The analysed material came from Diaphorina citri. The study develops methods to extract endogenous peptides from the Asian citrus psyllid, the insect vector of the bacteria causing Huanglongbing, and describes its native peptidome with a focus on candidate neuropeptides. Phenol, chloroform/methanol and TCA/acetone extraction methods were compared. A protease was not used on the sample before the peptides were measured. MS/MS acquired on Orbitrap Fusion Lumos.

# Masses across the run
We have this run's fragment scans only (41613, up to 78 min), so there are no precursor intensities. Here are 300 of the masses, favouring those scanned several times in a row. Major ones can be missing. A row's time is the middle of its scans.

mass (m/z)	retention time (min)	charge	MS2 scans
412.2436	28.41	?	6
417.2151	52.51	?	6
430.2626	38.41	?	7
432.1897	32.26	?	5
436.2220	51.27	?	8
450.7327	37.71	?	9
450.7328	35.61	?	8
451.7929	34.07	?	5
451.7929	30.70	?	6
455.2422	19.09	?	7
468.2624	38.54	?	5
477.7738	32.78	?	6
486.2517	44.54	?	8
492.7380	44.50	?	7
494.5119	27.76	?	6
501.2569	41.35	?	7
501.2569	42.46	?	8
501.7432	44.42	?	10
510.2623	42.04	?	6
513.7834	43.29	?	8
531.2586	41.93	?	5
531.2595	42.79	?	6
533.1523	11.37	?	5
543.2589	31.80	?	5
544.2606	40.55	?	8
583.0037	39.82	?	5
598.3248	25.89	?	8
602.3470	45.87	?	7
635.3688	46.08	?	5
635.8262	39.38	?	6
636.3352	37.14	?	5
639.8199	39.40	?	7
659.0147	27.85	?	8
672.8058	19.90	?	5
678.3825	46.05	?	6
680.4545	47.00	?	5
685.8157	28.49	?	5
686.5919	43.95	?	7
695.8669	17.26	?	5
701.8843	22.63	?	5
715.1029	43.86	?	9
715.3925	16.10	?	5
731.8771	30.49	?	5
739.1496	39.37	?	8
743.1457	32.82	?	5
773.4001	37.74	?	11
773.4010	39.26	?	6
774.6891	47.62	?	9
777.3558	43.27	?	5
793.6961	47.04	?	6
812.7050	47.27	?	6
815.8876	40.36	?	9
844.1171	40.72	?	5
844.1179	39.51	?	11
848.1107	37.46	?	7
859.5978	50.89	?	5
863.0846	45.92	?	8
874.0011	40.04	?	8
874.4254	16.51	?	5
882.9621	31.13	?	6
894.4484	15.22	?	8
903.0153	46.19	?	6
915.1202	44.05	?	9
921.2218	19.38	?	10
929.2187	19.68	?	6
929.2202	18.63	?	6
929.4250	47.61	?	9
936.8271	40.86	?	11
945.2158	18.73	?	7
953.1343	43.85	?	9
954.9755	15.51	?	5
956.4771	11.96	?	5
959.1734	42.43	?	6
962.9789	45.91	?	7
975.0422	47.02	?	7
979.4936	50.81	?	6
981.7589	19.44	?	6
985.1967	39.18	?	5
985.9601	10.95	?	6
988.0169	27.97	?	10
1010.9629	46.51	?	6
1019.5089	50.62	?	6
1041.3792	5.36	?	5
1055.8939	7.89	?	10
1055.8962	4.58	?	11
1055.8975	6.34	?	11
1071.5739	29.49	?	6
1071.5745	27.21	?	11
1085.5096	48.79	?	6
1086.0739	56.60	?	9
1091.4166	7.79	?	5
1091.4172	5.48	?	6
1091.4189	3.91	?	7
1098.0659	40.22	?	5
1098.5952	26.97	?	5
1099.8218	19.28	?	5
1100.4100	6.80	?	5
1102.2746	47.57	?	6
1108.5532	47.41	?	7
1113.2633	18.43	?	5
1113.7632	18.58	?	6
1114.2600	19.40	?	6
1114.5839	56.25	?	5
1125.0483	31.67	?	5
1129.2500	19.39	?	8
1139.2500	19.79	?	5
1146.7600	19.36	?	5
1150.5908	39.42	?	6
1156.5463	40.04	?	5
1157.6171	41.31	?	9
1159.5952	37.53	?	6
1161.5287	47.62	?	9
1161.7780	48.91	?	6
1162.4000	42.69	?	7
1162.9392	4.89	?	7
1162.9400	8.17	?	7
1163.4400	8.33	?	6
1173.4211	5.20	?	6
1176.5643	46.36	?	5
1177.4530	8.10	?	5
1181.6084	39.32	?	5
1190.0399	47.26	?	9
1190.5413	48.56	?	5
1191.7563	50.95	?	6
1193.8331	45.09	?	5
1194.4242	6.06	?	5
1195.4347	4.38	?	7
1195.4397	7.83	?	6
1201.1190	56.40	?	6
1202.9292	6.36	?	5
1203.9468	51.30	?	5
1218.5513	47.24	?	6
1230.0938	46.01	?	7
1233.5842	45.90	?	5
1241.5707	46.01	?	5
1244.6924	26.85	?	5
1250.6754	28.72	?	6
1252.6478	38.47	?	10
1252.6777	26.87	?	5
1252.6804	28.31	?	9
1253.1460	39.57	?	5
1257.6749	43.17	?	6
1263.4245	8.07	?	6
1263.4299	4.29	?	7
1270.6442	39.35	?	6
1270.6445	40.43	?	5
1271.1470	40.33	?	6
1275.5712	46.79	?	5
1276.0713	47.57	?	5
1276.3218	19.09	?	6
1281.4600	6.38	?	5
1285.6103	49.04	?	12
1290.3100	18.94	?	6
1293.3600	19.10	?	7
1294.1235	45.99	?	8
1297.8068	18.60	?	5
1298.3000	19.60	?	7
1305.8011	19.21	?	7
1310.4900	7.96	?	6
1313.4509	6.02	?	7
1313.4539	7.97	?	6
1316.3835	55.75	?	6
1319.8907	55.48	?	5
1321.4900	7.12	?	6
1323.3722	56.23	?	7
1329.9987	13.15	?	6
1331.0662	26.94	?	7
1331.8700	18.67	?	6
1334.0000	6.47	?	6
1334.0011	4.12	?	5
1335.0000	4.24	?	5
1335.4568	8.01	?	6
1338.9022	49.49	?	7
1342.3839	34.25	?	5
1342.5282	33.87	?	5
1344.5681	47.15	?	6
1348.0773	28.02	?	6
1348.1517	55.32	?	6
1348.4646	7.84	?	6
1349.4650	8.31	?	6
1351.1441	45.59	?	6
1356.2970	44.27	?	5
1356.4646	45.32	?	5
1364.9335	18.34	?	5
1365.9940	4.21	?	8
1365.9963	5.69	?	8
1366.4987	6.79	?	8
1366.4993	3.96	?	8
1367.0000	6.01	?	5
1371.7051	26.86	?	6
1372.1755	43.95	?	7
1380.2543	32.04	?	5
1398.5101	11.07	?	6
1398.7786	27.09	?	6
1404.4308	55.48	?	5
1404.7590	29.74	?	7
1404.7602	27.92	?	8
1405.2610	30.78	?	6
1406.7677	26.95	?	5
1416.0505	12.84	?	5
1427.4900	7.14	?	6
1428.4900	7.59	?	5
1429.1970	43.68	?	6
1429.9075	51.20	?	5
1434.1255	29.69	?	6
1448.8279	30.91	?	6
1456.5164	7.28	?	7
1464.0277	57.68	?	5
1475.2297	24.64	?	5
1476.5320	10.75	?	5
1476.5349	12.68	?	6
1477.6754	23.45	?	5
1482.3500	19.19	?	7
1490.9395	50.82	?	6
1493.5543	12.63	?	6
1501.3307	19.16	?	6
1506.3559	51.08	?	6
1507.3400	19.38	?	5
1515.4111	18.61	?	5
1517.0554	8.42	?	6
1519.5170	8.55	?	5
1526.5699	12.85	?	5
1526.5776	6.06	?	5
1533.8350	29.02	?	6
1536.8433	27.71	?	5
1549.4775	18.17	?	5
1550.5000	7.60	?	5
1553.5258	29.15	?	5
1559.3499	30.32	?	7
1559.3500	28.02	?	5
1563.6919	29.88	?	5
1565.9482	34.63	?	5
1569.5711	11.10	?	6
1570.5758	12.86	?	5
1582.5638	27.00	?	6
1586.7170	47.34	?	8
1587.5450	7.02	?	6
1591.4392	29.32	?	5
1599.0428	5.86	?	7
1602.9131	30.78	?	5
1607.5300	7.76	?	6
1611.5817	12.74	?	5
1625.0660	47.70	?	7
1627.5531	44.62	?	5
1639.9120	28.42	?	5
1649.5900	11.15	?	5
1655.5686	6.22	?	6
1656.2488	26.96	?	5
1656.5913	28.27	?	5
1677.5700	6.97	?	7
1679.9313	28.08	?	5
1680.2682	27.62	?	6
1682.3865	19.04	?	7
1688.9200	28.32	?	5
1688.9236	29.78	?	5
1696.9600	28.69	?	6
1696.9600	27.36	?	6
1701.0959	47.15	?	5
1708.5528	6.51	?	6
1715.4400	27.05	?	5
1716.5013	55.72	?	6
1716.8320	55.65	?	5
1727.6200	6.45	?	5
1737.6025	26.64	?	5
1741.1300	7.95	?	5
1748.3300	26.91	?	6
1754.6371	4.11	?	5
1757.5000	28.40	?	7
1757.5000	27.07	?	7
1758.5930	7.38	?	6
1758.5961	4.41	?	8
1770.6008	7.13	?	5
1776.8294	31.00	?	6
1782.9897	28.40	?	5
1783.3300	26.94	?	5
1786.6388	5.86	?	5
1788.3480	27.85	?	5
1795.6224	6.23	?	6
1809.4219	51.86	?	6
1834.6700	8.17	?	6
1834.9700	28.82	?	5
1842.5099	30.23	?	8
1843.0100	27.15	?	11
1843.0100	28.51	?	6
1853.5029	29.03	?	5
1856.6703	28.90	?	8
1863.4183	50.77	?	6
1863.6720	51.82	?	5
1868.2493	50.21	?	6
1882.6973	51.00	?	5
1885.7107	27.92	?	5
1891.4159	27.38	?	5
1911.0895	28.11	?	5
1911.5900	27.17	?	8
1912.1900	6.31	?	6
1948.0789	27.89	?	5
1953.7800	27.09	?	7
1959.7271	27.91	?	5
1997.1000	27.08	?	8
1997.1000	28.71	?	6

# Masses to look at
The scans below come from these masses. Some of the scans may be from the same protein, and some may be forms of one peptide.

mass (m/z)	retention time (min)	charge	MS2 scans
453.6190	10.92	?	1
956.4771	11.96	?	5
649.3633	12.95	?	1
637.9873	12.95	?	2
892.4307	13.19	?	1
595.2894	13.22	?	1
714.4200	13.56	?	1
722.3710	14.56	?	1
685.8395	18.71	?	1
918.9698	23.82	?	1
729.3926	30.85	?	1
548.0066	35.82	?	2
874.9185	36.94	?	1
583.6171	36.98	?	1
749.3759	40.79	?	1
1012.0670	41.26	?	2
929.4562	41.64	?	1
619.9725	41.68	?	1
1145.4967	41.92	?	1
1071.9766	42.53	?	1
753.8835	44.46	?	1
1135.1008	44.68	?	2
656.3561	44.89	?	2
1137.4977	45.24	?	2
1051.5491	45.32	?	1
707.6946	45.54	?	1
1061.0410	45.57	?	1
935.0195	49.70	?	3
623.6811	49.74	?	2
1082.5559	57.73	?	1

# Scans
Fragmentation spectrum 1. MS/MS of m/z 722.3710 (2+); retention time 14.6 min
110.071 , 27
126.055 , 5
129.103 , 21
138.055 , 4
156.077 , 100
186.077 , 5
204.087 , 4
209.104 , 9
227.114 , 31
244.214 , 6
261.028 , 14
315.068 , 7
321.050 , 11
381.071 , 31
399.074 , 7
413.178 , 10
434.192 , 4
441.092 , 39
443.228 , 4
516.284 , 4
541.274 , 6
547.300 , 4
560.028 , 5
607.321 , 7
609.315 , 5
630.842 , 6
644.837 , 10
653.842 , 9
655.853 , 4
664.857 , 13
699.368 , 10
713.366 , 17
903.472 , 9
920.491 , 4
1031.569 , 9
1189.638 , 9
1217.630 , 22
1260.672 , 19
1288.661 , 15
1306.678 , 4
Peptide call: DFKRVAGEKGEAH - 99%
From: Thioredoxin-like protein 1 (LOC103507655, A0A1S3CYD2)
What each peak is:
156.077 → y1
227.114 → y2
413.178 → y4
541.274 → y5
664.857 → y12^2+
547.300 → b4
903.472 → b8
1031.569 → b9
516.284 → b9^2+
1217.630 → b11
609.315 → b11^2+
1288.661 → b12
644.837 → b12^2+
209.104 → y2-18
655.853 → y12-18^2+
1189.638 → a11
1260.672 → a12
713.366 → prec-18^2+
110.071 → imm(H)

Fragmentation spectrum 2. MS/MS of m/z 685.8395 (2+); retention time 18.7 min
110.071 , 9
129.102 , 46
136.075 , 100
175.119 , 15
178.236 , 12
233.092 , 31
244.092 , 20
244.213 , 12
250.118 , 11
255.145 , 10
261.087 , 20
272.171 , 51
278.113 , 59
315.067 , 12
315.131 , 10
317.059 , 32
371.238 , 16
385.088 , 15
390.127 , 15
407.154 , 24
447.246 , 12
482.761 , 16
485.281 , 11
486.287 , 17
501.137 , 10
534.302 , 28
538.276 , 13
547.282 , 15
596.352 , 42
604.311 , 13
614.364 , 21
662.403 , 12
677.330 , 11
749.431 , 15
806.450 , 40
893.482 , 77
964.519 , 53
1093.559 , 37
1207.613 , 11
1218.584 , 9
Peptide call: YNEASGSKYVPR - 99%
From: Tubulin beta chain (LOC103517423, A0A1S3DFH4)
What each peak is:
175.119 → y1
272.171 → y2
371.238 → y3
534.302 → y4
662.403 → y5
749.431 → y6
806.450 → y7
893.482 → y8
447.246 → y8^2+
964.519 → y9
482.761 → y9^2+
1093.559 → y10
547.282 → y10^2+
1207.613 → y11
604.311 → y11^2+
278.113 → b2
407.154 → b3
255.145 → y2-17
538.276 → y10-18^2+
261.087 → b2-17
390.127 → b3-17
250.118 → a2
677.330 → prec-17^2+
244.092 → NE internal
315.131 → NEA internal
136.075 → imm(Y)

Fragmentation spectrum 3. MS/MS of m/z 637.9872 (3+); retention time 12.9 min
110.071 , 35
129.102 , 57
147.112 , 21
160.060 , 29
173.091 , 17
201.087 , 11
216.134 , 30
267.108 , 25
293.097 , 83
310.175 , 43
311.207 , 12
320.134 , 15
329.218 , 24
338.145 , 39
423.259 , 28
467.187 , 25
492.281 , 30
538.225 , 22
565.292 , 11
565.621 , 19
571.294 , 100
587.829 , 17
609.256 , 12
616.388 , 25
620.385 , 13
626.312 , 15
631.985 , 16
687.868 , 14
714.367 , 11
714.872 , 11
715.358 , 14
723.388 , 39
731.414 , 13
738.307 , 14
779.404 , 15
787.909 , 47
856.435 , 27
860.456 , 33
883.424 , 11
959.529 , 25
Peptide call: AEHEAAESKVEDNRAKK - 99%
From: Prisilkin-39-like (LOC103518540, A0A1S3DIT0)
What each peak is:
147.112 → y1
616.388 → y5
731.414 → y6
860.456 → y7
959.529 → y8
587.829 → y10^2+
687.868 → y12^2+
723.388 → y13^2+
787.909 → y14^2+
856.435 → y15^2+
571.294 → y15^3+
201.087 → b2
338.145 → b3
467.187 → b4
538.225 → b5
609.256 → b6
738.307 → b7
883.424 → b16^2+
129.102 → y1-18
329.218 → y3-17
714.872 → y13-17^2+
320.134 → b3-18
173.091 → a2
631.985 → prec-18^3+
216.134 → SK internal
267.108 → EH internal
110.071 → imm(H)

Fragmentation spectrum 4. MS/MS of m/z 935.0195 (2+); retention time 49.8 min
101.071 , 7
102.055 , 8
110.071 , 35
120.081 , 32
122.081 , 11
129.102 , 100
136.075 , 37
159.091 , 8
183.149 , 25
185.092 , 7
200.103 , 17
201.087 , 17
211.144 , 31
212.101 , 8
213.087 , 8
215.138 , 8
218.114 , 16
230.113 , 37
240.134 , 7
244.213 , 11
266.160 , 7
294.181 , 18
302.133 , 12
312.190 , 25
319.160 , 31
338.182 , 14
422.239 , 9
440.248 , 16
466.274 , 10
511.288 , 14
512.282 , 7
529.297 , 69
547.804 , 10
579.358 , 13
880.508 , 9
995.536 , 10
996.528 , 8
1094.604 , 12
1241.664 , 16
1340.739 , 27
Peptide call: SLHKLGMIDVFVPLTQA - 99%
From: Chorion class high-cysteine HCB protein 13-like (LOC103507681, A0A1S3CYF9)
What each peak is:
218.114 → y2
319.160 → y3
529.297 → y5
338.182 → b3
466.274 → b4
579.358 → b5
880.508 → b8
995.536 → b9
1094.604 → b10
547.804 → b10^2+
1241.664 → b11
1340.739 → b12
200.103 → y2-18
201.087 → y2-17
302.133 → y3-17
511.288 → y5-18
183.149 → PL-28 internal
211.144 → PL internal
212.101 → TQ-18 internal
215.138 → LT internal
230.113 → TQ internal
266.160 → HK internal
294.181 → PLT-18 internal
312.190 → PLT internal
440.248 → PLTQ internal
101.071 → imm(Q)
110.071 → imm(H)
120.081 → imm(F)

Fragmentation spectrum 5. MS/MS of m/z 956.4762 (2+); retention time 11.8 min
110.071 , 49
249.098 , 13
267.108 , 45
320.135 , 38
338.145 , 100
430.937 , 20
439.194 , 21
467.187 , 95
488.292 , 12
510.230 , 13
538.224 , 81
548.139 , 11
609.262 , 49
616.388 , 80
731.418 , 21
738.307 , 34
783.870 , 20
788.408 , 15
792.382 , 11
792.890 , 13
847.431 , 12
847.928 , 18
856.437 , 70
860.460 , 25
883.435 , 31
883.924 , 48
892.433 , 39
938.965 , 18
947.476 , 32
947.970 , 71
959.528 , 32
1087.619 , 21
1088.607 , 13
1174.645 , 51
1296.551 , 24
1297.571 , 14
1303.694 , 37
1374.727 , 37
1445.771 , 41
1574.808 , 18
The same neutral mass as scan 3, in a different charge state. The peaks in common include scan 3's b6, b7, b16^2+, y5, y6, y7, y8 and y15^2+.
Peptide call: AEHEAAESKVEDNRAKK - 99%
From: Prisilkin-39-like (LOC103518540, A0A1S3DIT0)
What each peak is:
616.388 → y5
731.418 → y6
860.460 → y7
959.528 → y8
1087.619 → y9
1174.645 → y10
1303.694 → y11
1374.727 → y12
1445.771 → y13
1574.808 → y14
856.437 → y15^2+
338.145 → b3
467.187 → b4
538.224 → b5
609.262 → b6
738.307 → b7
1296.551 → b12
783.870 → b14^2+
883.435 → b16^2+
847.431 → y15-18^2+
847.928 → y15-17^2+
320.135 → b3-18
439.194 → a4
510.230 → a5
947.476 → prec-18^2+
947.970 → prec-17^2+
249.098 → EH-18 internal
267.108 → EH internal
110.071 → imm(H)

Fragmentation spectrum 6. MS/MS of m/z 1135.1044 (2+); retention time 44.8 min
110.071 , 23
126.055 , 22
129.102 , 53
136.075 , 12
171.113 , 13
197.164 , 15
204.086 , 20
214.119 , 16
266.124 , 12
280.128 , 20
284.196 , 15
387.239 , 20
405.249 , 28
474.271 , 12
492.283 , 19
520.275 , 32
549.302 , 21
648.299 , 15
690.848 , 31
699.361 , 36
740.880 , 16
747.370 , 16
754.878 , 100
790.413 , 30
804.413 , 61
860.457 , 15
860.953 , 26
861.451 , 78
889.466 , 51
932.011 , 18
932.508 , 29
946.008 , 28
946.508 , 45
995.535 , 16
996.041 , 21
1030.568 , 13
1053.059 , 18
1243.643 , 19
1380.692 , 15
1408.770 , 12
Peptide call: KYLSGPSGAPVGEHQVLGLVNF - 99%
From: Chorion class high-cysteine HCB protein 13-like (LOC103507681, A0A1S3CYF9)
What each peak is:
280.128 → y2
1408.770 → y13
405.249 → b3
492.283 → b4
549.302 → b5
790.413 → b8
861.451 → b9
1243.643 → b13
1380.692 → b14
690.848 → b14^2+
754.878 → b15^2+
804.413 → b16^2+
860.953 → b17^2+
889.466 → b18^2+
946.008 → b19^2+
995.535 → b20^2+
387.239 → b3-18
474.271 → b4-18
520.275 → b11-18^2+
171.113 → LG internal
214.119 → VN internal
266.124 → HQ internal
284.196 → LGL internal
110.071 → imm(H)
136.075 → imm(Y)
946.508 → b19^2+ isotope
996.041 → b20^2+ isotope

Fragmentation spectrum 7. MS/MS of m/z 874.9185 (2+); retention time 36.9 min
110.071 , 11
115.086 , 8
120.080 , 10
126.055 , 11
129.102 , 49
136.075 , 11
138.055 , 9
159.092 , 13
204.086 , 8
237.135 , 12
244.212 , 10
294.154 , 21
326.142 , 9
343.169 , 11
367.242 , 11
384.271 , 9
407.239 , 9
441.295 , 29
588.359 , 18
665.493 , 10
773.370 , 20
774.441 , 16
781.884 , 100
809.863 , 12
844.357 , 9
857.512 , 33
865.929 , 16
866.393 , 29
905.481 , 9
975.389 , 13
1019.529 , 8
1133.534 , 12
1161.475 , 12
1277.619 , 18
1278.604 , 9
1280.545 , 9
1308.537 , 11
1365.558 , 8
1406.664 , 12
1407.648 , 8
Peptide call: ADREGSNNMWFGPRL-(amid) - 99%
From: Neuropeptide CAP2b (A0A2U9PFP8)
What each peak is:
384.271 → y3
441.295 → y4
588.359 → y5
774.441 → y6
905.481 → y7
1019.529 → y8
1277.619 → y11
1406.664 → y12
781.884 → y13^2+
343.169 → b3
844.357 → b8
975.389 → b9
1161.475 → b10
1308.537 → b11
1365.558 → b12
809.863 → b14^2+
367.242 → y3-17
773.370 → y13-17^2+
326.142 → b3-17
1280.545 → a11
866.393 → prec-17^2+
120.080 → imm(F)
159.092 → imm(W)

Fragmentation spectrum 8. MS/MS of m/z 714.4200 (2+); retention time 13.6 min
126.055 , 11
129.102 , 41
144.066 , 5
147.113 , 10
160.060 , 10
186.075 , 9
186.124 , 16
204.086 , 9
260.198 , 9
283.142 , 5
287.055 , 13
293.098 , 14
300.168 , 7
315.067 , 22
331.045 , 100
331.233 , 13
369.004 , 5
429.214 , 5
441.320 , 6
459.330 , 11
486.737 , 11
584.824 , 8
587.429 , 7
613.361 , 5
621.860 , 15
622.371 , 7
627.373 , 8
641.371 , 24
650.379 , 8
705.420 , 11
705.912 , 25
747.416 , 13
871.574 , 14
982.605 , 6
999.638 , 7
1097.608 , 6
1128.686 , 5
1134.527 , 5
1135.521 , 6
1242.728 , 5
Peptide call: GKNEQGQVKKALK - 99%
From: Histone H1-III isoform X1 (LOC103509921, A0A1S4ECN3)
What each peak is:
147.113 → y1
260.198 → y2
331.233 → y3
459.330 → y4
587.429 → y5
871.574 → y8
999.638 → y9
1128.686 → y10
1242.728 → y11
621.860 → y11^2+
186.124 → b2
300.168 → b3
429.214 → b4
1097.608 → b10
584.824 → b11^2+
641.371 → b12^2+
129.102 → y1-18
441.320 → y4-18
982.605 → y9-17
613.361 → y11-17^2+
283.142 → b3-17
705.420 → prec-18^2+
705.912 → prec-17^2+

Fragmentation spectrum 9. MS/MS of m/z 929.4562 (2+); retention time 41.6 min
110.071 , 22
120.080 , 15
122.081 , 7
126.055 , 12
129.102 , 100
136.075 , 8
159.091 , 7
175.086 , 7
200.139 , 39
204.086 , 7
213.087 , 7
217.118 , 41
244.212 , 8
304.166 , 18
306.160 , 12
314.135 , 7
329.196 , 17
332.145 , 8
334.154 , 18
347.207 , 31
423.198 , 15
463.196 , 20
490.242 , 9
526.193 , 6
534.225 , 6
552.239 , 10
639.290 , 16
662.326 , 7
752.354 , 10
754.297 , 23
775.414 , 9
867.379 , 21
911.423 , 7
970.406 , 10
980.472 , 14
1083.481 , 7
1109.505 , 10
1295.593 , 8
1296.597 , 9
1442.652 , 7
Peptide call: AKFWEIISDEHGIDPT - 90%
From: Tubulin beta chain (LOC103517423, A0A1S3DFH4)
What each peak is:
217.118 → y2
332.145 → y3
970.406 → y9
1083.481 → y10
200.139 → b2
347.207 → b3
662.326 → b5
775.414 → b6
314.135 → y3-18
329.196 → b3-18
423.198 → HGID internal
463.196 → FWE internal
110.071 → imm(H)
120.080 → imm(F)
159.091 → imm(W)

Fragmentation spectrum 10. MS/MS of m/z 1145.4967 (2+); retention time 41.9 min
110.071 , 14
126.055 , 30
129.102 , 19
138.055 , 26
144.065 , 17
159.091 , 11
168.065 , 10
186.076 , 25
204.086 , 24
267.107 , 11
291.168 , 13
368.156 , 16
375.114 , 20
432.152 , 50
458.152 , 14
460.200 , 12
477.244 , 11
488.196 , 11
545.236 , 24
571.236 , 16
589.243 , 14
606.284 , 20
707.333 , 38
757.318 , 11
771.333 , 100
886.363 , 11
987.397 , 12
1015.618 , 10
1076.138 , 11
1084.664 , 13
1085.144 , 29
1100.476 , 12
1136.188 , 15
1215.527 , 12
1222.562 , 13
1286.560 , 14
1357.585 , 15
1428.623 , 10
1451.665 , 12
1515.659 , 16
Peptide call: GSDDLTWSAAADLTDPELHEM(ox) - 95%
From: Neuropeptide CAP2b (A0A2U9PFP8)
What each peak is:
432.152 → y3
545.236 → y4
771.333 → y6
886.363 → y7
987.397 → y8
1100.476 → y9
1215.527 → y10
1286.560 → y11
1357.585 → y12
1428.623 → y13
1515.659 → y14
375.114 → b4
488.196 → b5
589.243 → b6
368.156 → y3-64
707.333 → y6-64
1451.665 → y14-64
571.236 → b6-18
757.318 → b7-18
460.200 → a5
267.107 → HE internal
477.244 → PELH internal
606.284 → PELHE internal
110.071 → imm(H)
159.091 → imm(W)

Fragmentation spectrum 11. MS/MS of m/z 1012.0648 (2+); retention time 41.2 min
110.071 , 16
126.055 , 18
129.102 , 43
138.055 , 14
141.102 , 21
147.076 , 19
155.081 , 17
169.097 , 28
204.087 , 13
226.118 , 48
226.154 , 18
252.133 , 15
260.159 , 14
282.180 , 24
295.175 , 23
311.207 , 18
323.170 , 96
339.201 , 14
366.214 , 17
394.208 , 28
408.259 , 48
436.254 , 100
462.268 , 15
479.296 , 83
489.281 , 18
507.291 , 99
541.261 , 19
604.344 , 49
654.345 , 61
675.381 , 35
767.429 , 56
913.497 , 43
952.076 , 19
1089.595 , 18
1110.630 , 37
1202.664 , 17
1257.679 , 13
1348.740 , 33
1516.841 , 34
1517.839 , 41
Peptide call: APGPALPAPGPALPKEDALLQ - 98%
From: Predicted GPI-anchored protein 58 (LOC103521595, A0A1S4EQ87)
What each peak is:
147.076 → y1
260.159 → y2
913.497 → y8
1348.740 → y13
1516.841 → y15
169.097 → b2
226.118 → b3
323.170 → b4
394.208 → b5
507.291 → b6
604.344 → b7
675.381 → b8
1110.630 → b13
489.281 → b6-18
141.102 → a2
295.175 → a4
366.214 → a5
479.296 → a6
155.081 → PG internal
226.154 → PK internal
252.133 → PGP internal
282.180 → PAL internal
339.201 → GPAL internal
436.254 → PGPAL internal
541.261 → PKEDA internal
654.345 → PKEDAL internal
1517.839 → y15 isotope

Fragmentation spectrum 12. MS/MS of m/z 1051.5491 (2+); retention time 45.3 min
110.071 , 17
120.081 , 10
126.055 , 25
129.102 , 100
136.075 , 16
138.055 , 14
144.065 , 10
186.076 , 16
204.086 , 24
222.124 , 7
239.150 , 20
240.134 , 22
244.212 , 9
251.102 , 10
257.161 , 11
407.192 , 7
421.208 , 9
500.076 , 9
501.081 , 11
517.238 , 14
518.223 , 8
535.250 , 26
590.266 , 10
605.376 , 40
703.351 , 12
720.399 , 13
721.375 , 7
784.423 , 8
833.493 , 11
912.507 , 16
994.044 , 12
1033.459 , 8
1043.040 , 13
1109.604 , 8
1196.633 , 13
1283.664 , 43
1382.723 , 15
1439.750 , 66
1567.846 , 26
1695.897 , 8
Peptide call: DYKQKGVSSFEIDFIRAV - 99%
From: Uncharacterized protein C9E9.15-like (LOC103524034, A0A1S3DTK5)
What each peak is:
605.376 → y5
720.399 → y6
833.493 → y7
1109.604 → y9
1196.633 → y10
1283.664 → y11
1439.750 → y13
1567.846 → y14
784.423 → y14^2+
1695.897 → y15
912.507 → y16^2+
994.044 → y17^2+
407.192 → b3
535.250 → b4
1382.723 → b12
517.238 → b4-18
518.223 → b4-17
703.351 → b6-17
251.102 → a2
1043.040 → prec-17^2+
257.161 → KQ internal
421.208 → VSSF internal
120.081 → imm(F)
136.075 → imm(Y)

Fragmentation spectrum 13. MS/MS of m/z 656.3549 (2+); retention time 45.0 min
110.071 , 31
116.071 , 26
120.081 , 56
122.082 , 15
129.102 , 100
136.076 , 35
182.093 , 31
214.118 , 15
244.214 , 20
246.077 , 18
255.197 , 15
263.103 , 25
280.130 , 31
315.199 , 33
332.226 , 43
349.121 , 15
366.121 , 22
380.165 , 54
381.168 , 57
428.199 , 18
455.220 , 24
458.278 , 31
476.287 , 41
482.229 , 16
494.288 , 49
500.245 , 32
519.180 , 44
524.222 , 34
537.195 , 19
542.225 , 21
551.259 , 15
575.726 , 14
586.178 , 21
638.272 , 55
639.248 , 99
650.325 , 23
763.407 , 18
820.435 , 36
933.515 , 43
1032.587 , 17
Peptide call: VGEHQVLGLVNF - 99%
From: Chorion class high-cysteine HCB protein 13-like (LOC103507681, A0A1S3CYF9)
What each peak is:
280.130 → y2
551.259 → b5
650.325 → b6
763.407 → b7
820.435 → b8
933.515 → b9
1032.587 → b10
263.103 → y2-17
129.102 → a2
110.071 → imm(H)
120.081 → imm(F)

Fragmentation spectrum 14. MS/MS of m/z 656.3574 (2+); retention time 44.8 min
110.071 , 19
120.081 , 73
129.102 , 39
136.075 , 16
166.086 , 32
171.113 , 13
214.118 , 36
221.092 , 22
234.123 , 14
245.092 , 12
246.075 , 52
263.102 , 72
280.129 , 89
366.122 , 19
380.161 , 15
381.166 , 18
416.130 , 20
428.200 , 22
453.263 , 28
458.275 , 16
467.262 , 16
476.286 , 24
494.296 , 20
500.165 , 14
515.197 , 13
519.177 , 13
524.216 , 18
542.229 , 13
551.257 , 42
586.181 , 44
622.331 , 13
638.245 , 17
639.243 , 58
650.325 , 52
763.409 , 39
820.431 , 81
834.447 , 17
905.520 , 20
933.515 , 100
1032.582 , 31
The same precursor as scan 13 and at about the same time. Shared peaks include that scan's b5, b6, b7, b8, b9, b10 and y2.
Peptide call: VGEHQVLGLVNF - 99%
From: Chorion class high-cysteine HCB protein 13-like (LOC103507681, A0A1S3CYF9)
What each peak is:
166.086 → y1
280.129 → y2
551.257 → b5
650.325 → b6
763.409 → b7
820.431 → b8
933.515 → b9
467.262 → b9^2+
1032.582 → b10
263.102 → y2-17
129.102 → a2
622.331 → a6
905.520 → a9
171.113 → LG internal
214.118 → VN internal
110.071 → imm(H)
120.081 → imm(F)

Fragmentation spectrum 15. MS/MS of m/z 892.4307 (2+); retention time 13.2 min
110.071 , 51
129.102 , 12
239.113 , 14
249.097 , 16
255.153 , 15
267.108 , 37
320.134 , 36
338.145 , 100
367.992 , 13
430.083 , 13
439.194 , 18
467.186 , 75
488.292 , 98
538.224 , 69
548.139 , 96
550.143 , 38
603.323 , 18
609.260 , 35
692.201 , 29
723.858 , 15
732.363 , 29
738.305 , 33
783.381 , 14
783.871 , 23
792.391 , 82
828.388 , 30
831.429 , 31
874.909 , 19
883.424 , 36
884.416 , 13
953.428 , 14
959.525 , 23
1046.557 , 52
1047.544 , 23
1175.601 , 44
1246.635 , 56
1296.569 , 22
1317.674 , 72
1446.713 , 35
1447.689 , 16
Relative to scan 5, this peptide measures about 128.09 Da lighter. The peaks in common include scan 5's b3, b4, b5, b6, b7 and b12. Moved by the same mass: scan 5's y5 to 488.292 (y4 here), y6 to 603.323 (y5 here), y7 to 732.363 (y6 here), y8 to 831.429 (y7 here), y9 to 959.525 (y8 here).
Peptide call: AEHEAAESKVEDNRAK - 99%
From: Prisilkin-39-like (LOC103518540, A0A1S3DIT0)
What each peak is:
488.292 → y4
603.323 → y5
732.363 → y6
831.429 → y7
959.525 → y8
1046.557 → y9
1175.601 → y10
1246.635 → y11
1317.674 → y12
1446.713 → y13
723.858 → y13^2+
792.391 → y14^2+
338.145 → b3
467.186 → b4
538.224 → b5
609.260 → b6
738.305 → b7
953.428 → b9
1296.569 → b12
129.102 → y1-18
783.381 → y14-18^2+
320.134 → b3-18
439.194 → a4
883.424 → prec-18^2+
239.113 → EH-28 internal
249.097 → EH-18 internal
267.108 → EH internal
110.071 → imm(H)

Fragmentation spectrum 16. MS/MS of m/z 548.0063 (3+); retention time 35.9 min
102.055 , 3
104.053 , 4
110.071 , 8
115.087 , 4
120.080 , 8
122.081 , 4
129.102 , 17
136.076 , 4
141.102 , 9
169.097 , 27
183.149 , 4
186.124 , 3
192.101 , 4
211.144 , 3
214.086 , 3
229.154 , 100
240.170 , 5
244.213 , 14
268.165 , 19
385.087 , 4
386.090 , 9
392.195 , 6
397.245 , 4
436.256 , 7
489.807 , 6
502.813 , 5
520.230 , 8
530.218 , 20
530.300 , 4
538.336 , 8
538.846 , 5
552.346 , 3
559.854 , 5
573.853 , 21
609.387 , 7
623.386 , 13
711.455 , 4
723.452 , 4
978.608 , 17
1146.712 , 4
Peptide call: AALGKKAAPAVPAVPAPI - 90%
From: Predicted GPI-anchored protein 58 (LOC103521595, A0A1S4EQ87)
What each peak is:
229.154 → y2
397.245 → y4
711.455 → b8
978.608 → b11
489.807 → b11^2+
538.336 → b12^2+
573.853 → b13^2+
623.386 → b14^2+
211.144 → y2-18
552.346 → b6-17
115.087 → a2
141.102 → AP-28 internal
169.097 → AP internal
186.124 → GK internal
268.165 → PAV internal
436.256 → PAVPA internal

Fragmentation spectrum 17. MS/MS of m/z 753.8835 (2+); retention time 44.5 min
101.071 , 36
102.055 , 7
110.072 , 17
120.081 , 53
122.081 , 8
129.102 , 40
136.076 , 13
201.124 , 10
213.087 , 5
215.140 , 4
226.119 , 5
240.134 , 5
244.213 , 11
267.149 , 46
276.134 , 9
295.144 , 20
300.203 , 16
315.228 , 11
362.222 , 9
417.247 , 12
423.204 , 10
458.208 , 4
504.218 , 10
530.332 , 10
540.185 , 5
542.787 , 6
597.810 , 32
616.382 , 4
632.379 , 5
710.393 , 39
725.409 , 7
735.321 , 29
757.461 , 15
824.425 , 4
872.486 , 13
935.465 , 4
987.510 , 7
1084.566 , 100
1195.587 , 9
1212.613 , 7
Peptide call: FFQPDDNLLRLE - 99%
From: AstB (A0A2U9PFQ0)
What each peak is:
417.247 → y3
530.332 → y4
757.461 → y6
872.486 → y7
987.510 → y8
1084.566 → y9
542.787 → y9^2+
1212.613 → y10
295.144 → b2
423.204 → b3
1195.587 → y10-17
597.810 → y10-18^2+
267.149 → a2
213.087 → PD internal
226.119 → QP internal
276.134 → FQ internal
101.071 → imm(Q)
102.055 → imm(E)
120.081 → imm(F)

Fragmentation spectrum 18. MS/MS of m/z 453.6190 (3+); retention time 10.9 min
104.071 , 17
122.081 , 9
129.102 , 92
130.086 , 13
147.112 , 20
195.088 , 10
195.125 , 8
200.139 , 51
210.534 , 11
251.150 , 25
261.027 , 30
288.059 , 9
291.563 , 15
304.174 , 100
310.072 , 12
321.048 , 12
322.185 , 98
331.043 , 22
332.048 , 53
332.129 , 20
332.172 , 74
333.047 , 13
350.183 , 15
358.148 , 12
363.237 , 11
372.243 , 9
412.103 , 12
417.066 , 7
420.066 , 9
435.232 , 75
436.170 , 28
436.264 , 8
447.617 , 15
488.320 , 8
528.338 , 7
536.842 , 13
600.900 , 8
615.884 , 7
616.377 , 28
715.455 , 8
Peptide call: GTKKTKVGAAAAKK - 90%
From: 40S ribosomal protein S24 (LOC103506570, A0A1S3CWE0)
What each peak is:
147.112 → y1
488.320 → y5
616.377 → y7
715.455 → y8
536.842 → y11^2+
600.900 → y12^2+
372.243 → b7^2+
436.264 → b9^2+
129.102 → y1-18
130.086 → y1-17
528.338 → y11-17^2+
363.237 → b7-18^2+
447.617 → prec-18^3+

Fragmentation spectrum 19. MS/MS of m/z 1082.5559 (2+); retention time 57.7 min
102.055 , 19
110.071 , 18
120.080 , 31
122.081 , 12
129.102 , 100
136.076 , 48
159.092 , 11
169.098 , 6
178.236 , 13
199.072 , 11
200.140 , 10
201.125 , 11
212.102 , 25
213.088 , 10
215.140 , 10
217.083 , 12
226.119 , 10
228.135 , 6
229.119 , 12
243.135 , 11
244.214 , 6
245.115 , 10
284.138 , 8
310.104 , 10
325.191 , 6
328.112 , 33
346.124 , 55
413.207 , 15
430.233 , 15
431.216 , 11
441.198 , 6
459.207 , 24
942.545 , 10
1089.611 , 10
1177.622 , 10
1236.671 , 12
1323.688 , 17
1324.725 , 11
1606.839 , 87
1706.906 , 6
Peptide call: ESEIVPWSFFSVRGLPNLS - 99%
From: Neuropeptide CAP2b (A0A2U9PFP8)
What each peak is:
430.233 → y4
942.545 → y9
1089.611 → y10
1236.671 → y11
1323.688 → y12
1606.839 → y14
217.083 → b2
346.124 → b3
459.207 → b4
201.125 → y2-18
413.207 → y4-17
199.072 → b2-18
328.112 → b3-18
441.198 → b4-18
102.055 → a1
431.216 → a4
200.140 → NL-28 internal
212.102 → PN internal
215.140 → EI-28 internal
228.135 → NL internal
243.135 → EI internal
284.138 → PW internal
120.080 → imm(F)
159.092 → imm(W)

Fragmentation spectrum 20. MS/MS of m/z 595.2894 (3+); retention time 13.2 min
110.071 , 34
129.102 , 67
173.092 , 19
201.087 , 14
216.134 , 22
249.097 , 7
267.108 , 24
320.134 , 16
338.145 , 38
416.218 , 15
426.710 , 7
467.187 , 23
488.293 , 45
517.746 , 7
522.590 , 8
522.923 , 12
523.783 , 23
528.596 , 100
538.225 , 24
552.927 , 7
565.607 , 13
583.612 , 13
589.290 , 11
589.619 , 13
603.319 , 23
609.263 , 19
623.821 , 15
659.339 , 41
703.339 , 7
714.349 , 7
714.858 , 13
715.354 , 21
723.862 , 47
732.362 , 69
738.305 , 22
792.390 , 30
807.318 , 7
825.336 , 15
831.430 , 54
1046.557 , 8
The same neutral mass as scan 15, at another charge and at about the same time. The peaks in common include scan 15's b7, y4, y5, y6, y7, y9, y13^2+ and y14^2+.
Peptide call: AEHEAAESKVEDNRAK - 99%
From: Prisilkin-39-like (LOC103518540, A0A1S3DIT0)
What each peak is:
488.293 → y4
603.319 → y5
732.362 → y6
831.430 → y7
416.218 → y7^2+
1046.557 → y9
523.783 → y9^2+
623.821 → y11^2+
659.339 → y12^2+
723.862 → y13^2+
792.390 → y14^2+
528.596 → y14^3+
201.087 → b2
338.145 → b3
467.187 → b4
538.225 → b5
609.263 → b6
738.305 → b7
825.336 → b8
129.102 → y1-18
714.349 → y6-18
714.858 → y13-18^2+
715.354 → y13-17^2+
320.134 → b3-18
807.318 → b8-18
517.746 → b10-18^2+
173.092 → a2
589.290 → prec-18^3+
589.619 → prec-17^3+
216.134 → SK internal
249.097 → EH-18 internal
267.108 → EH internal
110.071 → imm(H)

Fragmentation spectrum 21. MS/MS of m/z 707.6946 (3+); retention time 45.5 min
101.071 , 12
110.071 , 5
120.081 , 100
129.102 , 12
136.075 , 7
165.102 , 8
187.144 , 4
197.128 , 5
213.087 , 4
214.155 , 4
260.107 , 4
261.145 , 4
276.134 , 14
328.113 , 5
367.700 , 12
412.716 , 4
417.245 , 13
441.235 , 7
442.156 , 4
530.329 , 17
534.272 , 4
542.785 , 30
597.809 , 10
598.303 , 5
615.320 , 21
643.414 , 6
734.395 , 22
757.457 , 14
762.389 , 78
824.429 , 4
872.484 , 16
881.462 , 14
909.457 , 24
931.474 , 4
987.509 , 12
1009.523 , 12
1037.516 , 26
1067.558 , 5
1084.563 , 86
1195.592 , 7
Compared with scan 17, this peptide measures about 614.31 Da heavier. Shared peaks include that scan's y3, y4, y6, y7, y8, y9 and y9^2+. Shifted by that mass: scan 17's b2 to 909.457 (b9 here), b3 to 1037.516 (b10 here).
Peptide call: SRGLSGGFFQPDDNLLRLE - 99%
From: AstB (A0A2U9PFQ0)
What each peak is:
261.145 → y2
417.245 → y3
530.329 → y4
643.414 → y5
757.457 → y6
872.484 → y7
987.509 → y8
1084.563 → y9
542.785 → y9^2+
615.320 → b7
762.389 → b8
909.457 → b9
1037.516 → b10
534.272 → y9-17^2+
1195.592 → y10-17
597.809 → y10-18^2+
734.395 → a8
881.462 → a9
1009.523 → a10
213.087 → PD internal
276.134 → FQ internal
328.113 → PDD internal
442.156 → PDDN internal
101.071 → imm(Q)
120.081 → imm(F)

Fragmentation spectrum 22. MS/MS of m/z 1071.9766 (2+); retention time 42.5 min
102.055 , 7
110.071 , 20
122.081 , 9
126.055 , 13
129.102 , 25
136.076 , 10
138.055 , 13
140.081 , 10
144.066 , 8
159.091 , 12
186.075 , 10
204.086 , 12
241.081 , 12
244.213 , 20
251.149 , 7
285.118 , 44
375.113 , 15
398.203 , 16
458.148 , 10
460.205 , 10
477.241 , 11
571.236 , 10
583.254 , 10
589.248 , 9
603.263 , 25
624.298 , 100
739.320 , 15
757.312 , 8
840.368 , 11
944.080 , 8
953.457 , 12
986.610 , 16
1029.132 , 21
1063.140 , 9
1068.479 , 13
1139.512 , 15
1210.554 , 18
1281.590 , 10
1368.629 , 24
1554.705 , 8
Compared with scan 10, this peptide measures about 147.04 Da lighter. Shared peaks include that scan's b4 and b6. Moved by the same mass: that scan's y3 to 285.118 (y2 here), y4 to 398.203 (y3 here), y6 to 624.298 (y5 here), y7 to 739.320 (y6 here), y8 to 840.368 (y7 here).
Peptide call: GSDDLTWSAAADLTDPELHE - 99%
From: Neuropeptide CAP2b (A0A2U9PFP8)
What each peak is:
285.118 → y2
398.203 → y3
624.298 → y5
739.320 → y6
840.368 → y7
953.457 → y8
1068.479 → y9
1139.512 → y10
1210.554 → y11
1281.590 → y12
1368.629 → y13
1554.705 → y14
375.113 → b4
589.248 → b6
571.236 → b6-18
757.312 → b7-18
251.149 → LH internal
477.241 → PELH internal
102.055 → imm(E)
110.071 → imm(H)
159.091 → imm(W)

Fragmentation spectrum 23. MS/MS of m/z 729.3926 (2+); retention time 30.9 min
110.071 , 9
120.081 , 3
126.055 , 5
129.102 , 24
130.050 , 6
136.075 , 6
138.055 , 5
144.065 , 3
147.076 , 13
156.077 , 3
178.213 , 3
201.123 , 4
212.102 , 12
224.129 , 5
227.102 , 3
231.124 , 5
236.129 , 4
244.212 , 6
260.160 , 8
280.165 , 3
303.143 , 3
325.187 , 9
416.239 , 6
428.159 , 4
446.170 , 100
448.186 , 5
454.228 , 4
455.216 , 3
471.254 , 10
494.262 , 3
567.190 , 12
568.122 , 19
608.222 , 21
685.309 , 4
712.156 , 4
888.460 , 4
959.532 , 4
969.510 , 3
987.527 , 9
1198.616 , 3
Peptide call: APKHPELDVPNLQ - 90%
From: 40S ribosomal protein S10-like (LOC103519819, Q0PXY1)
What each peak is:
147.076 → y1
260.160 → y2
471.254 → y4
888.460 → b8
987.527 → b9
494.262 → b9^2+
1198.616 → b11
130.050 → y1-17
454.228 → y4-17
280.165 → b3-17
416.239 → b4-18
969.510 → b9-18
959.532 → a9
325.187 → PNL internal
455.216 → PELD internal
110.071 → imm(H)

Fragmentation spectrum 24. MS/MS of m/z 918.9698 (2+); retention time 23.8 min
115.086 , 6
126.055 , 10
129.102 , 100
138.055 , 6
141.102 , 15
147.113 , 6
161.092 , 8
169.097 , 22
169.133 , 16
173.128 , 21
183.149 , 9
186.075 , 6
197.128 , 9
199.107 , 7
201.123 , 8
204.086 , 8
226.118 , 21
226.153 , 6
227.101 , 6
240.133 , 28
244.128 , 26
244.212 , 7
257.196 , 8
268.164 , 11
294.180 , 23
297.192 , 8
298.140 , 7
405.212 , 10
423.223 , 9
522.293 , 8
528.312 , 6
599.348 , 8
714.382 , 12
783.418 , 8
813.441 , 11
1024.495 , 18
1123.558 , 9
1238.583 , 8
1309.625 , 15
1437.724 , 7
Peptide call: GVDKKADVGAGSTEVEFK - 99%
From: 40S ribosomal protein S10-like (LOC103519819, Q0PXY1)
What each peak is:
147.113 → y1
294.180 → y2
423.223 → y3
522.293 → y4
1024.495 → y10
1123.558 → y11
1238.583 → y12
1309.625 → y13
1437.724 → y14
783.418 → y15^2+
528.312 → b5
599.348 → b6
714.382 → b7
813.441 → b8
405.212 → y3-18
129.102 → a2
244.128 → a3
257.196 → KK internal

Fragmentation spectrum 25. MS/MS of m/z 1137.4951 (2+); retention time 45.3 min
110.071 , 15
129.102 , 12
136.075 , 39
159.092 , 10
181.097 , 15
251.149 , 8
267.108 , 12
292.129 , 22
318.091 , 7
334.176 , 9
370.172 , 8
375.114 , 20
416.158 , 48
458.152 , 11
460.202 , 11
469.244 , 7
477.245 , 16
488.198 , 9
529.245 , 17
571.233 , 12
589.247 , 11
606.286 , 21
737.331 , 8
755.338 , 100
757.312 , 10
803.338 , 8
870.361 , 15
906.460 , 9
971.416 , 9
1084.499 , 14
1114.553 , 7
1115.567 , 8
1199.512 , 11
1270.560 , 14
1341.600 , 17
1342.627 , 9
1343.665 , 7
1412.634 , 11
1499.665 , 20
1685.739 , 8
Relative to scan 10, this peptide measures about 16.00 Da lighter. Shared peaks include scan 10's b4, b5 and b6. Shifted by that mass: scan 10's y3 to 416.158, y4 to 529.245, y6 to 755.338, y7 to 870.361, y8 to 971.416.
Peptide call: GSDDLTWSAAADLTDPELHEM - 99%
From: Neuropeptide CAP2b (A0A2U9PFP8)
What each peak is:
416.158 → y3
529.245 → y4
755.338 → y6
870.361 → y7
971.416 → y8
1084.499 → y9
1199.512 → y10
1270.560 → y11
1341.600 → y12
1412.634 → y13
1499.665 → y14
1685.739 → y15
375.114 → b4
488.198 → b5
589.247 → b6
737.331 → y6-18
571.233 → b6-18
757.312 → b7-18
460.202 → a5
251.149 → LH internal
267.108 → HE internal
318.091 → SDD internal
477.245 → PELH internal
606.286 → PELHE internal
110.071 → imm(H)
159.092 → imm(W)

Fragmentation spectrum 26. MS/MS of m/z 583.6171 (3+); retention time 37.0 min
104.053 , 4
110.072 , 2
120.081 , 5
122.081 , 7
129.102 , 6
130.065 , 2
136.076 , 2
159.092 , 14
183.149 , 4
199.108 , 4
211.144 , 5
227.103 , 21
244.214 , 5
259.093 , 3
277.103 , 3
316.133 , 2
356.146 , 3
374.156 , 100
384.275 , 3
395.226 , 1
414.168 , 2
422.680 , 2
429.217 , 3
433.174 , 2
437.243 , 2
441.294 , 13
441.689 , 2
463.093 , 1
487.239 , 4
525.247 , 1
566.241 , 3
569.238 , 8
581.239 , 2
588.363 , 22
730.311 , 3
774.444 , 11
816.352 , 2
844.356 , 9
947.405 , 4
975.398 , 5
The same neutral mass as scan 7, at another charge and at about the same time. Recurring here: that scan's b8, b9, y3, y4, y5 and y6.
Peptide call: ADREGSNNMWFGPRL-(amid) - 90%
From: Neuropeptide CAP2b (A0A2U9PFP8)
What each peak is:
384.275 → y3
441.294 → y4
588.363 → y5
774.444 → y6
730.311 → b7
844.356 → b8
422.680 → b8^2+
975.398 → b9
581.239 → b10^2+
414.168 → b8-17^2+
947.405 → a9
104.053 → imm(M)
120.081 → imm(F)
159.092 → imm(W)

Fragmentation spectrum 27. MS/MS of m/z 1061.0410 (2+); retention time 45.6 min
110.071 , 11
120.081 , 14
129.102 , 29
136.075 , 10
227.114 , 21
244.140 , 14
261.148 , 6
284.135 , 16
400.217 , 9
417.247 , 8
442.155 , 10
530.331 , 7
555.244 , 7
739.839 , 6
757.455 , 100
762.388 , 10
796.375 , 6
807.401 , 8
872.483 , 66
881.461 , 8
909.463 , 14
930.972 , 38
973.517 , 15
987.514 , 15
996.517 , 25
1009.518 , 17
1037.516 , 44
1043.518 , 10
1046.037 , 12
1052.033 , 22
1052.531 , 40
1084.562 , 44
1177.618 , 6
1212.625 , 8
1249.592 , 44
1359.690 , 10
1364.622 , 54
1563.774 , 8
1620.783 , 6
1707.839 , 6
Same neutral mass as scan 21, at another charge and at about the same time. The peaks in common include scan 21's b10, y2, y3, y4, y6, y7, y8 and y9.
Peptide call: SRGLSGGFFQPDDNLLRLE - 99%
From: AstB (A0A2U9PFQ0)
What each peak is:
261.148 → y2
417.247 → y3
530.331 → y4
757.455 → y6
872.483 → y7
987.514 → y8
1084.562 → y9
1212.625 → y10
1359.690 → y11
1563.774 → y13
1620.783 → y14
1707.839 → y15
244.140 → b2
762.388 → b8
909.463 → b9
1037.516 → b10
1249.592 → b12
1364.622 → b13
739.839 → b14^2+
796.375 → b15^2+
930.972 → b17^2+
400.217 → y3-17
227.114 → b2-17
284.135 → b3-17
881.461 → a9
1009.518 → a10
1052.033 → prec-18^2+
1052.531 → prec-17^2+
442.155 → PDDN internal
555.244 → PDDNL internal
120.081 → imm(F)

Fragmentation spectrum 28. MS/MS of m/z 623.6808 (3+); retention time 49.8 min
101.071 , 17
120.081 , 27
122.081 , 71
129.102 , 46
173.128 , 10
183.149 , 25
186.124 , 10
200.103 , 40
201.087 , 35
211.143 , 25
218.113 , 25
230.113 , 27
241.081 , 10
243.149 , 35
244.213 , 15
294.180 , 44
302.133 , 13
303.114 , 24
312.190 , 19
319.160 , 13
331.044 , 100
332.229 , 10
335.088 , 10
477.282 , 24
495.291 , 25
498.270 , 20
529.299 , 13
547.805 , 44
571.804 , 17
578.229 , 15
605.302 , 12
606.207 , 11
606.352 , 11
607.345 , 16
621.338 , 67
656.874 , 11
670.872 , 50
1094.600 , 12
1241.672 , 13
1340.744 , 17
The same neutral mass as scan 4, at another charge and at about the same time. The peaks in common include that scan's b10, b10^2+, b11, b12, y2, y3 and y5.
Peptide call: SLHKLGMIDVFVPLTQA - 90%
From: Chorion class high-cysteine HCB protein 13-like (LOC103507681, A0A1S3CYF9)
What each peak is:
218.113 → y2
319.160 → y3
529.299 → y5
498.270 → b9^2+
1094.600 → b10
547.805 → b10^2+
1241.672 → b11
621.338 → b11^2+
1340.744 → b12
670.872 → b12^2+
200.103 → y2-18
201.087 → y2-17
302.133 → y3-17
173.128 → a2
294.180 → PLT-18 internal
312.190 → PLT internal
101.071 → imm(Q)
120.081 → imm(F)

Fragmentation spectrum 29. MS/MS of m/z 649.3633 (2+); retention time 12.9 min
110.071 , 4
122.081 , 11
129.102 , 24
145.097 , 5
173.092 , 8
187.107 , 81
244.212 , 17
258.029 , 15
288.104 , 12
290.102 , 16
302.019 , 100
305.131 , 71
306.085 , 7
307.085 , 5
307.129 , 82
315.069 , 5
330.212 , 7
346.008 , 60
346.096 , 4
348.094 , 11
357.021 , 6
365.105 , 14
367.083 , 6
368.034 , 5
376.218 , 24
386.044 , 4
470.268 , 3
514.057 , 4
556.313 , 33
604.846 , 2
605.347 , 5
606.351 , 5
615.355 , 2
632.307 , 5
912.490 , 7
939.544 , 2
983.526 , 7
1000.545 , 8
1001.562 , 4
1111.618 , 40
Peptide call: TAASKRPAEAKPA - 90%
From: Histone H1-III isoform X1 (LOC103509921, A0A1S4ECN3)
What each peak is:
187.107 → y2
173.092 → b2
615.355 → b6
912.490 → b9
983.526 → b10
1111.618 → b11
556.313 → b11^2+
604.846 → b12^2+
145.097 → a2

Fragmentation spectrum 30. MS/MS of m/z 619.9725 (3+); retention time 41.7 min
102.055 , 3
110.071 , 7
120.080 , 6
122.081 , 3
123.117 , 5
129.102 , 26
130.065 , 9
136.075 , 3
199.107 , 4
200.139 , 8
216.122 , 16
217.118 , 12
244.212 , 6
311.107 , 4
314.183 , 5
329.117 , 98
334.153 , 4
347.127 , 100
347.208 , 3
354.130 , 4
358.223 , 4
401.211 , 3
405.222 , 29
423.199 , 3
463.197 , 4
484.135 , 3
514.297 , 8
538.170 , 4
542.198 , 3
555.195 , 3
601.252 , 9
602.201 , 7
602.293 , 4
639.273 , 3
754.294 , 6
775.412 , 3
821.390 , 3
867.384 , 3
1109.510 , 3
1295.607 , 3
Same neutral mass as scan 9, in a different charge state and at about the same time. Shared peaks include scan 9's b2, b3, b6 and y2.
Peptide call: AKFWEIISDEHGIDPT - 90%
From: Tubulin beta chain (LOC103517423, A0A1S3DFH4)
What each peak is:
217.118 → y2
200.139 → b2
347.208 → b3
775.412 → b6
821.390 → b14^2+
102.055 → y1-18
199.107 → y2-18
110.071 → imm(H)
120.080 → imm(F)

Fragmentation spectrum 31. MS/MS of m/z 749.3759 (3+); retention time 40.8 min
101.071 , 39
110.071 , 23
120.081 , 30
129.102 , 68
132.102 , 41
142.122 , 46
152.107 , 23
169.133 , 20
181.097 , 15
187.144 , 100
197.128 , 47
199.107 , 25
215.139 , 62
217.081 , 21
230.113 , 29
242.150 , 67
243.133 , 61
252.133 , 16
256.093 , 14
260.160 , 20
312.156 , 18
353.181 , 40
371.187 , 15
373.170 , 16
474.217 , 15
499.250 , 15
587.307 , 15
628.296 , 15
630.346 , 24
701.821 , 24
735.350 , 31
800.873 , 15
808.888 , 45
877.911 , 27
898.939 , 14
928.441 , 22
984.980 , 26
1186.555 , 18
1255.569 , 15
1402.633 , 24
Peptide call: LTDTGVLEMSRHEFPTATQL - 90%
From: Uncharacterized protein LOC103520002 isoform X1 (LOC103520002, A0A1S3DLC2)
What each peak is:
132.102 → y1
260.160 → y2
630.346 → y6
215.139 → b2
587.307 → b6
735.350 → b13^2+
808.888 → b14^2+
242.150 → y2-18
243.133 → y2-17
197.128 → b2-18
312.156 → b3-18
898.939 → b16-18^2+
984.980 → b18-18^2+
187.144 → a2
181.097 → PT-18 internal
199.107 → PT internal
217.081 → TD internal
230.113 → TQ internal
373.170 → DTGV internal
499.250 → PTATQ internal
101.071 → imm(Q)
110.071 → imm(H)
120.081 → imm(F)

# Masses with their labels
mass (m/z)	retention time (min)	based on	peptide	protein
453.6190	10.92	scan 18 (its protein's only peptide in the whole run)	GTKKTKVGAAAAKK	40S ribosomal protein S24 (A0A1S3CWE0) (rests on one peptide)
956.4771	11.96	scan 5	AEHEAAESKVEDNRAKK	Prisilkin-39-like (A0A1S3DIT0)
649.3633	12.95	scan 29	TAASKRPAEAKPA	Histone H1-III isoform X1 (A0A1S4ECN3)
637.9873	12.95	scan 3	AEHEAAESKVEDNRAKK	Prisilkin-39-like (A0A1S3DIT0)
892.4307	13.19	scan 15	AEHEAAESKVEDNRAK	Prisilkin-39-like (A0A1S3DIT0)
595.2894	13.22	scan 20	AEHEAAESKVEDNRAK	Prisilkin-39-like (A0A1S3DIT0)
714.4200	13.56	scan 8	GKNEQGQVKKALK	Histone H1-III isoform X1 (A0A1S4ECN3)
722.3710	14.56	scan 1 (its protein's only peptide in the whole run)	DFKRVAGEKGEAH	Thioredoxin-like protein 1 (A0A1S3CYD2) (rests on one peptide)
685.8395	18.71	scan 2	YNEASGSKYVPR	Tubulin beta chain (A0A1S3DFH4)
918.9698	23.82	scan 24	GVDKKADVGAGSTEVEFK	40S ribosomal protein S10-like (Q0PXY1)
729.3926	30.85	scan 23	APKHPELDVPNLQ	40S ribosomal protein S10-like (Q0PXY1)
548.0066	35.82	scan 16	AALGKKAAPAVPAVPAPI	Predicted GPI-anchored protein 58 (A0A1S4EQ87)
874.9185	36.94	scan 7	ADREGSNNMWFGPRL-(amid)	Neuropeptide CAP2b (A0A2U9PFP8)
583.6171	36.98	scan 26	ADREGSNNMWFGPRL-(amid)	Neuropeptide CAP2b (A0A2U9PFP8)
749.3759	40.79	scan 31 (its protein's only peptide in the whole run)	LTDTGVLEMSRHEFPTATQL	Uncharacterized protein LOC103520002 isoform X1 (A0A1S3DLC2) (rests on one peptide)
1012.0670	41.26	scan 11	APGPALPAPGPALPKEDALLQ	Predicted GPI-anchored protein 58 (A0A1S4EQ87)
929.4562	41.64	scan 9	AKFWEIISDEHGIDPT	Tubulin beta chain (A0A1S3DFH4)
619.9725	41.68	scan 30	AKFWEIISDEHGIDPT	Tubulin beta chain (A0A1S3DFH4)
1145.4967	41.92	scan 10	GSDDLTWSAAADLTDPELHEM(ox)	Neuropeptide CAP2b (A0A2U9PFP8)
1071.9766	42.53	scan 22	GSDDLTWSAAADLTDPELHE	Neuropeptide CAP2b (A0A2U9PFP8)
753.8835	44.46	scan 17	FFQPDDNLLRLE	AstB (A0A2U9PFQ0)
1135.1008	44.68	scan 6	KYLSGPSGAPVGEHQVLGLVNF	Chorion class high-cysteine HCB protein 13-like (A0A1S3CYF9)
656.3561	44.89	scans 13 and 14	VGEHQVLGLVNF	Chorion class high-cysteine HCB protein 13-like (A0A1S3CYF9)
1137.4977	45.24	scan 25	GSDDLTWSAAADLTDPELHEM	Neuropeptide CAP2b (A0A2U9PFP8)
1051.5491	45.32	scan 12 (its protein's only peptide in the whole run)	DYKQKGVSSFEIDFIRAV	Uncharacterized protein C9E9.15-like (A0A1S3DTK5) (rests on one peptide)
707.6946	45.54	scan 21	SRGLSGGFFQPDDNLLRLE	AstB (A0A2U9PFQ0)
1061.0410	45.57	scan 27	SRGLSGGFFQPDDNLLRLE	AstB (A0A2U9PFQ0)
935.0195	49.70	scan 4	SLHKLGMIDVFVPLTQA	Chorion class high-cysteine HCB protein 13-like (A0A1S3CYF9)
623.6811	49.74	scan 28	SLHKLGMIDVFVPLTQA	Chorion class high-cysteine HCB protein 13-like (A0A1S3CYF9)
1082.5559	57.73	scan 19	ESEIVPWSFFSVRGLPNLS	Neuropeptide CAP2b (A0A2U9PFP8)

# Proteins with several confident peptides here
- Scans 2, 9 and 30: 2 peptides of Tubulin beta chain (LOC103517423, A0A1S3DFH4). These scans cover residues 18-33 and 51-62 of its 447 residues.
- Scans 3, 5, 15 and 20: 2 peptides of Prisilkin-39-like (LOC103518540, A0A1S3DIT0). These scans cover residues 30-46 of its 167 residues.
- Scans 4, 6, 13, 14 and 28: 3 peptides of Chorion class high-cysteine HCB protein 13-like (LOC103507681, A0A1S3CYF9). These scans cover residues 16-37 and 54-70 of its 104 residues.
- Scans 7, 10, 19, 22, 25 and 26: 4 peptides of Neuropeptide CAP2b (A0A2U9PFP8). These scans cover residues 68-88, 106-120 and 130-148 of its 189 residues.
- Scans 8 and 29: 2 peptides of Histone H1-III isoform X1 (LOC103509921, A0A1S4ECN3). These scans cover residues 80-92 and 222-234 of its 367 residues.
- Scans 11 and 16: 2 peptides of Predicted GPI-anchored protein 58 (LOC103521595, A0A1S4EQ87). These scans cover residues 124-162 of its 163 residues.
- Scans 17, 21 and 27: 2 peptides of AstB (A0A2U9PFQ0). These scans cover residues 200-218 of its 218 residues.
- Scans 23 and 24: 2 peptides of 40S ribosomal protein S10-like (LOC103519819, Q0PXY1). These scans cover residues 29-41 and 129-146 of its 159 residues.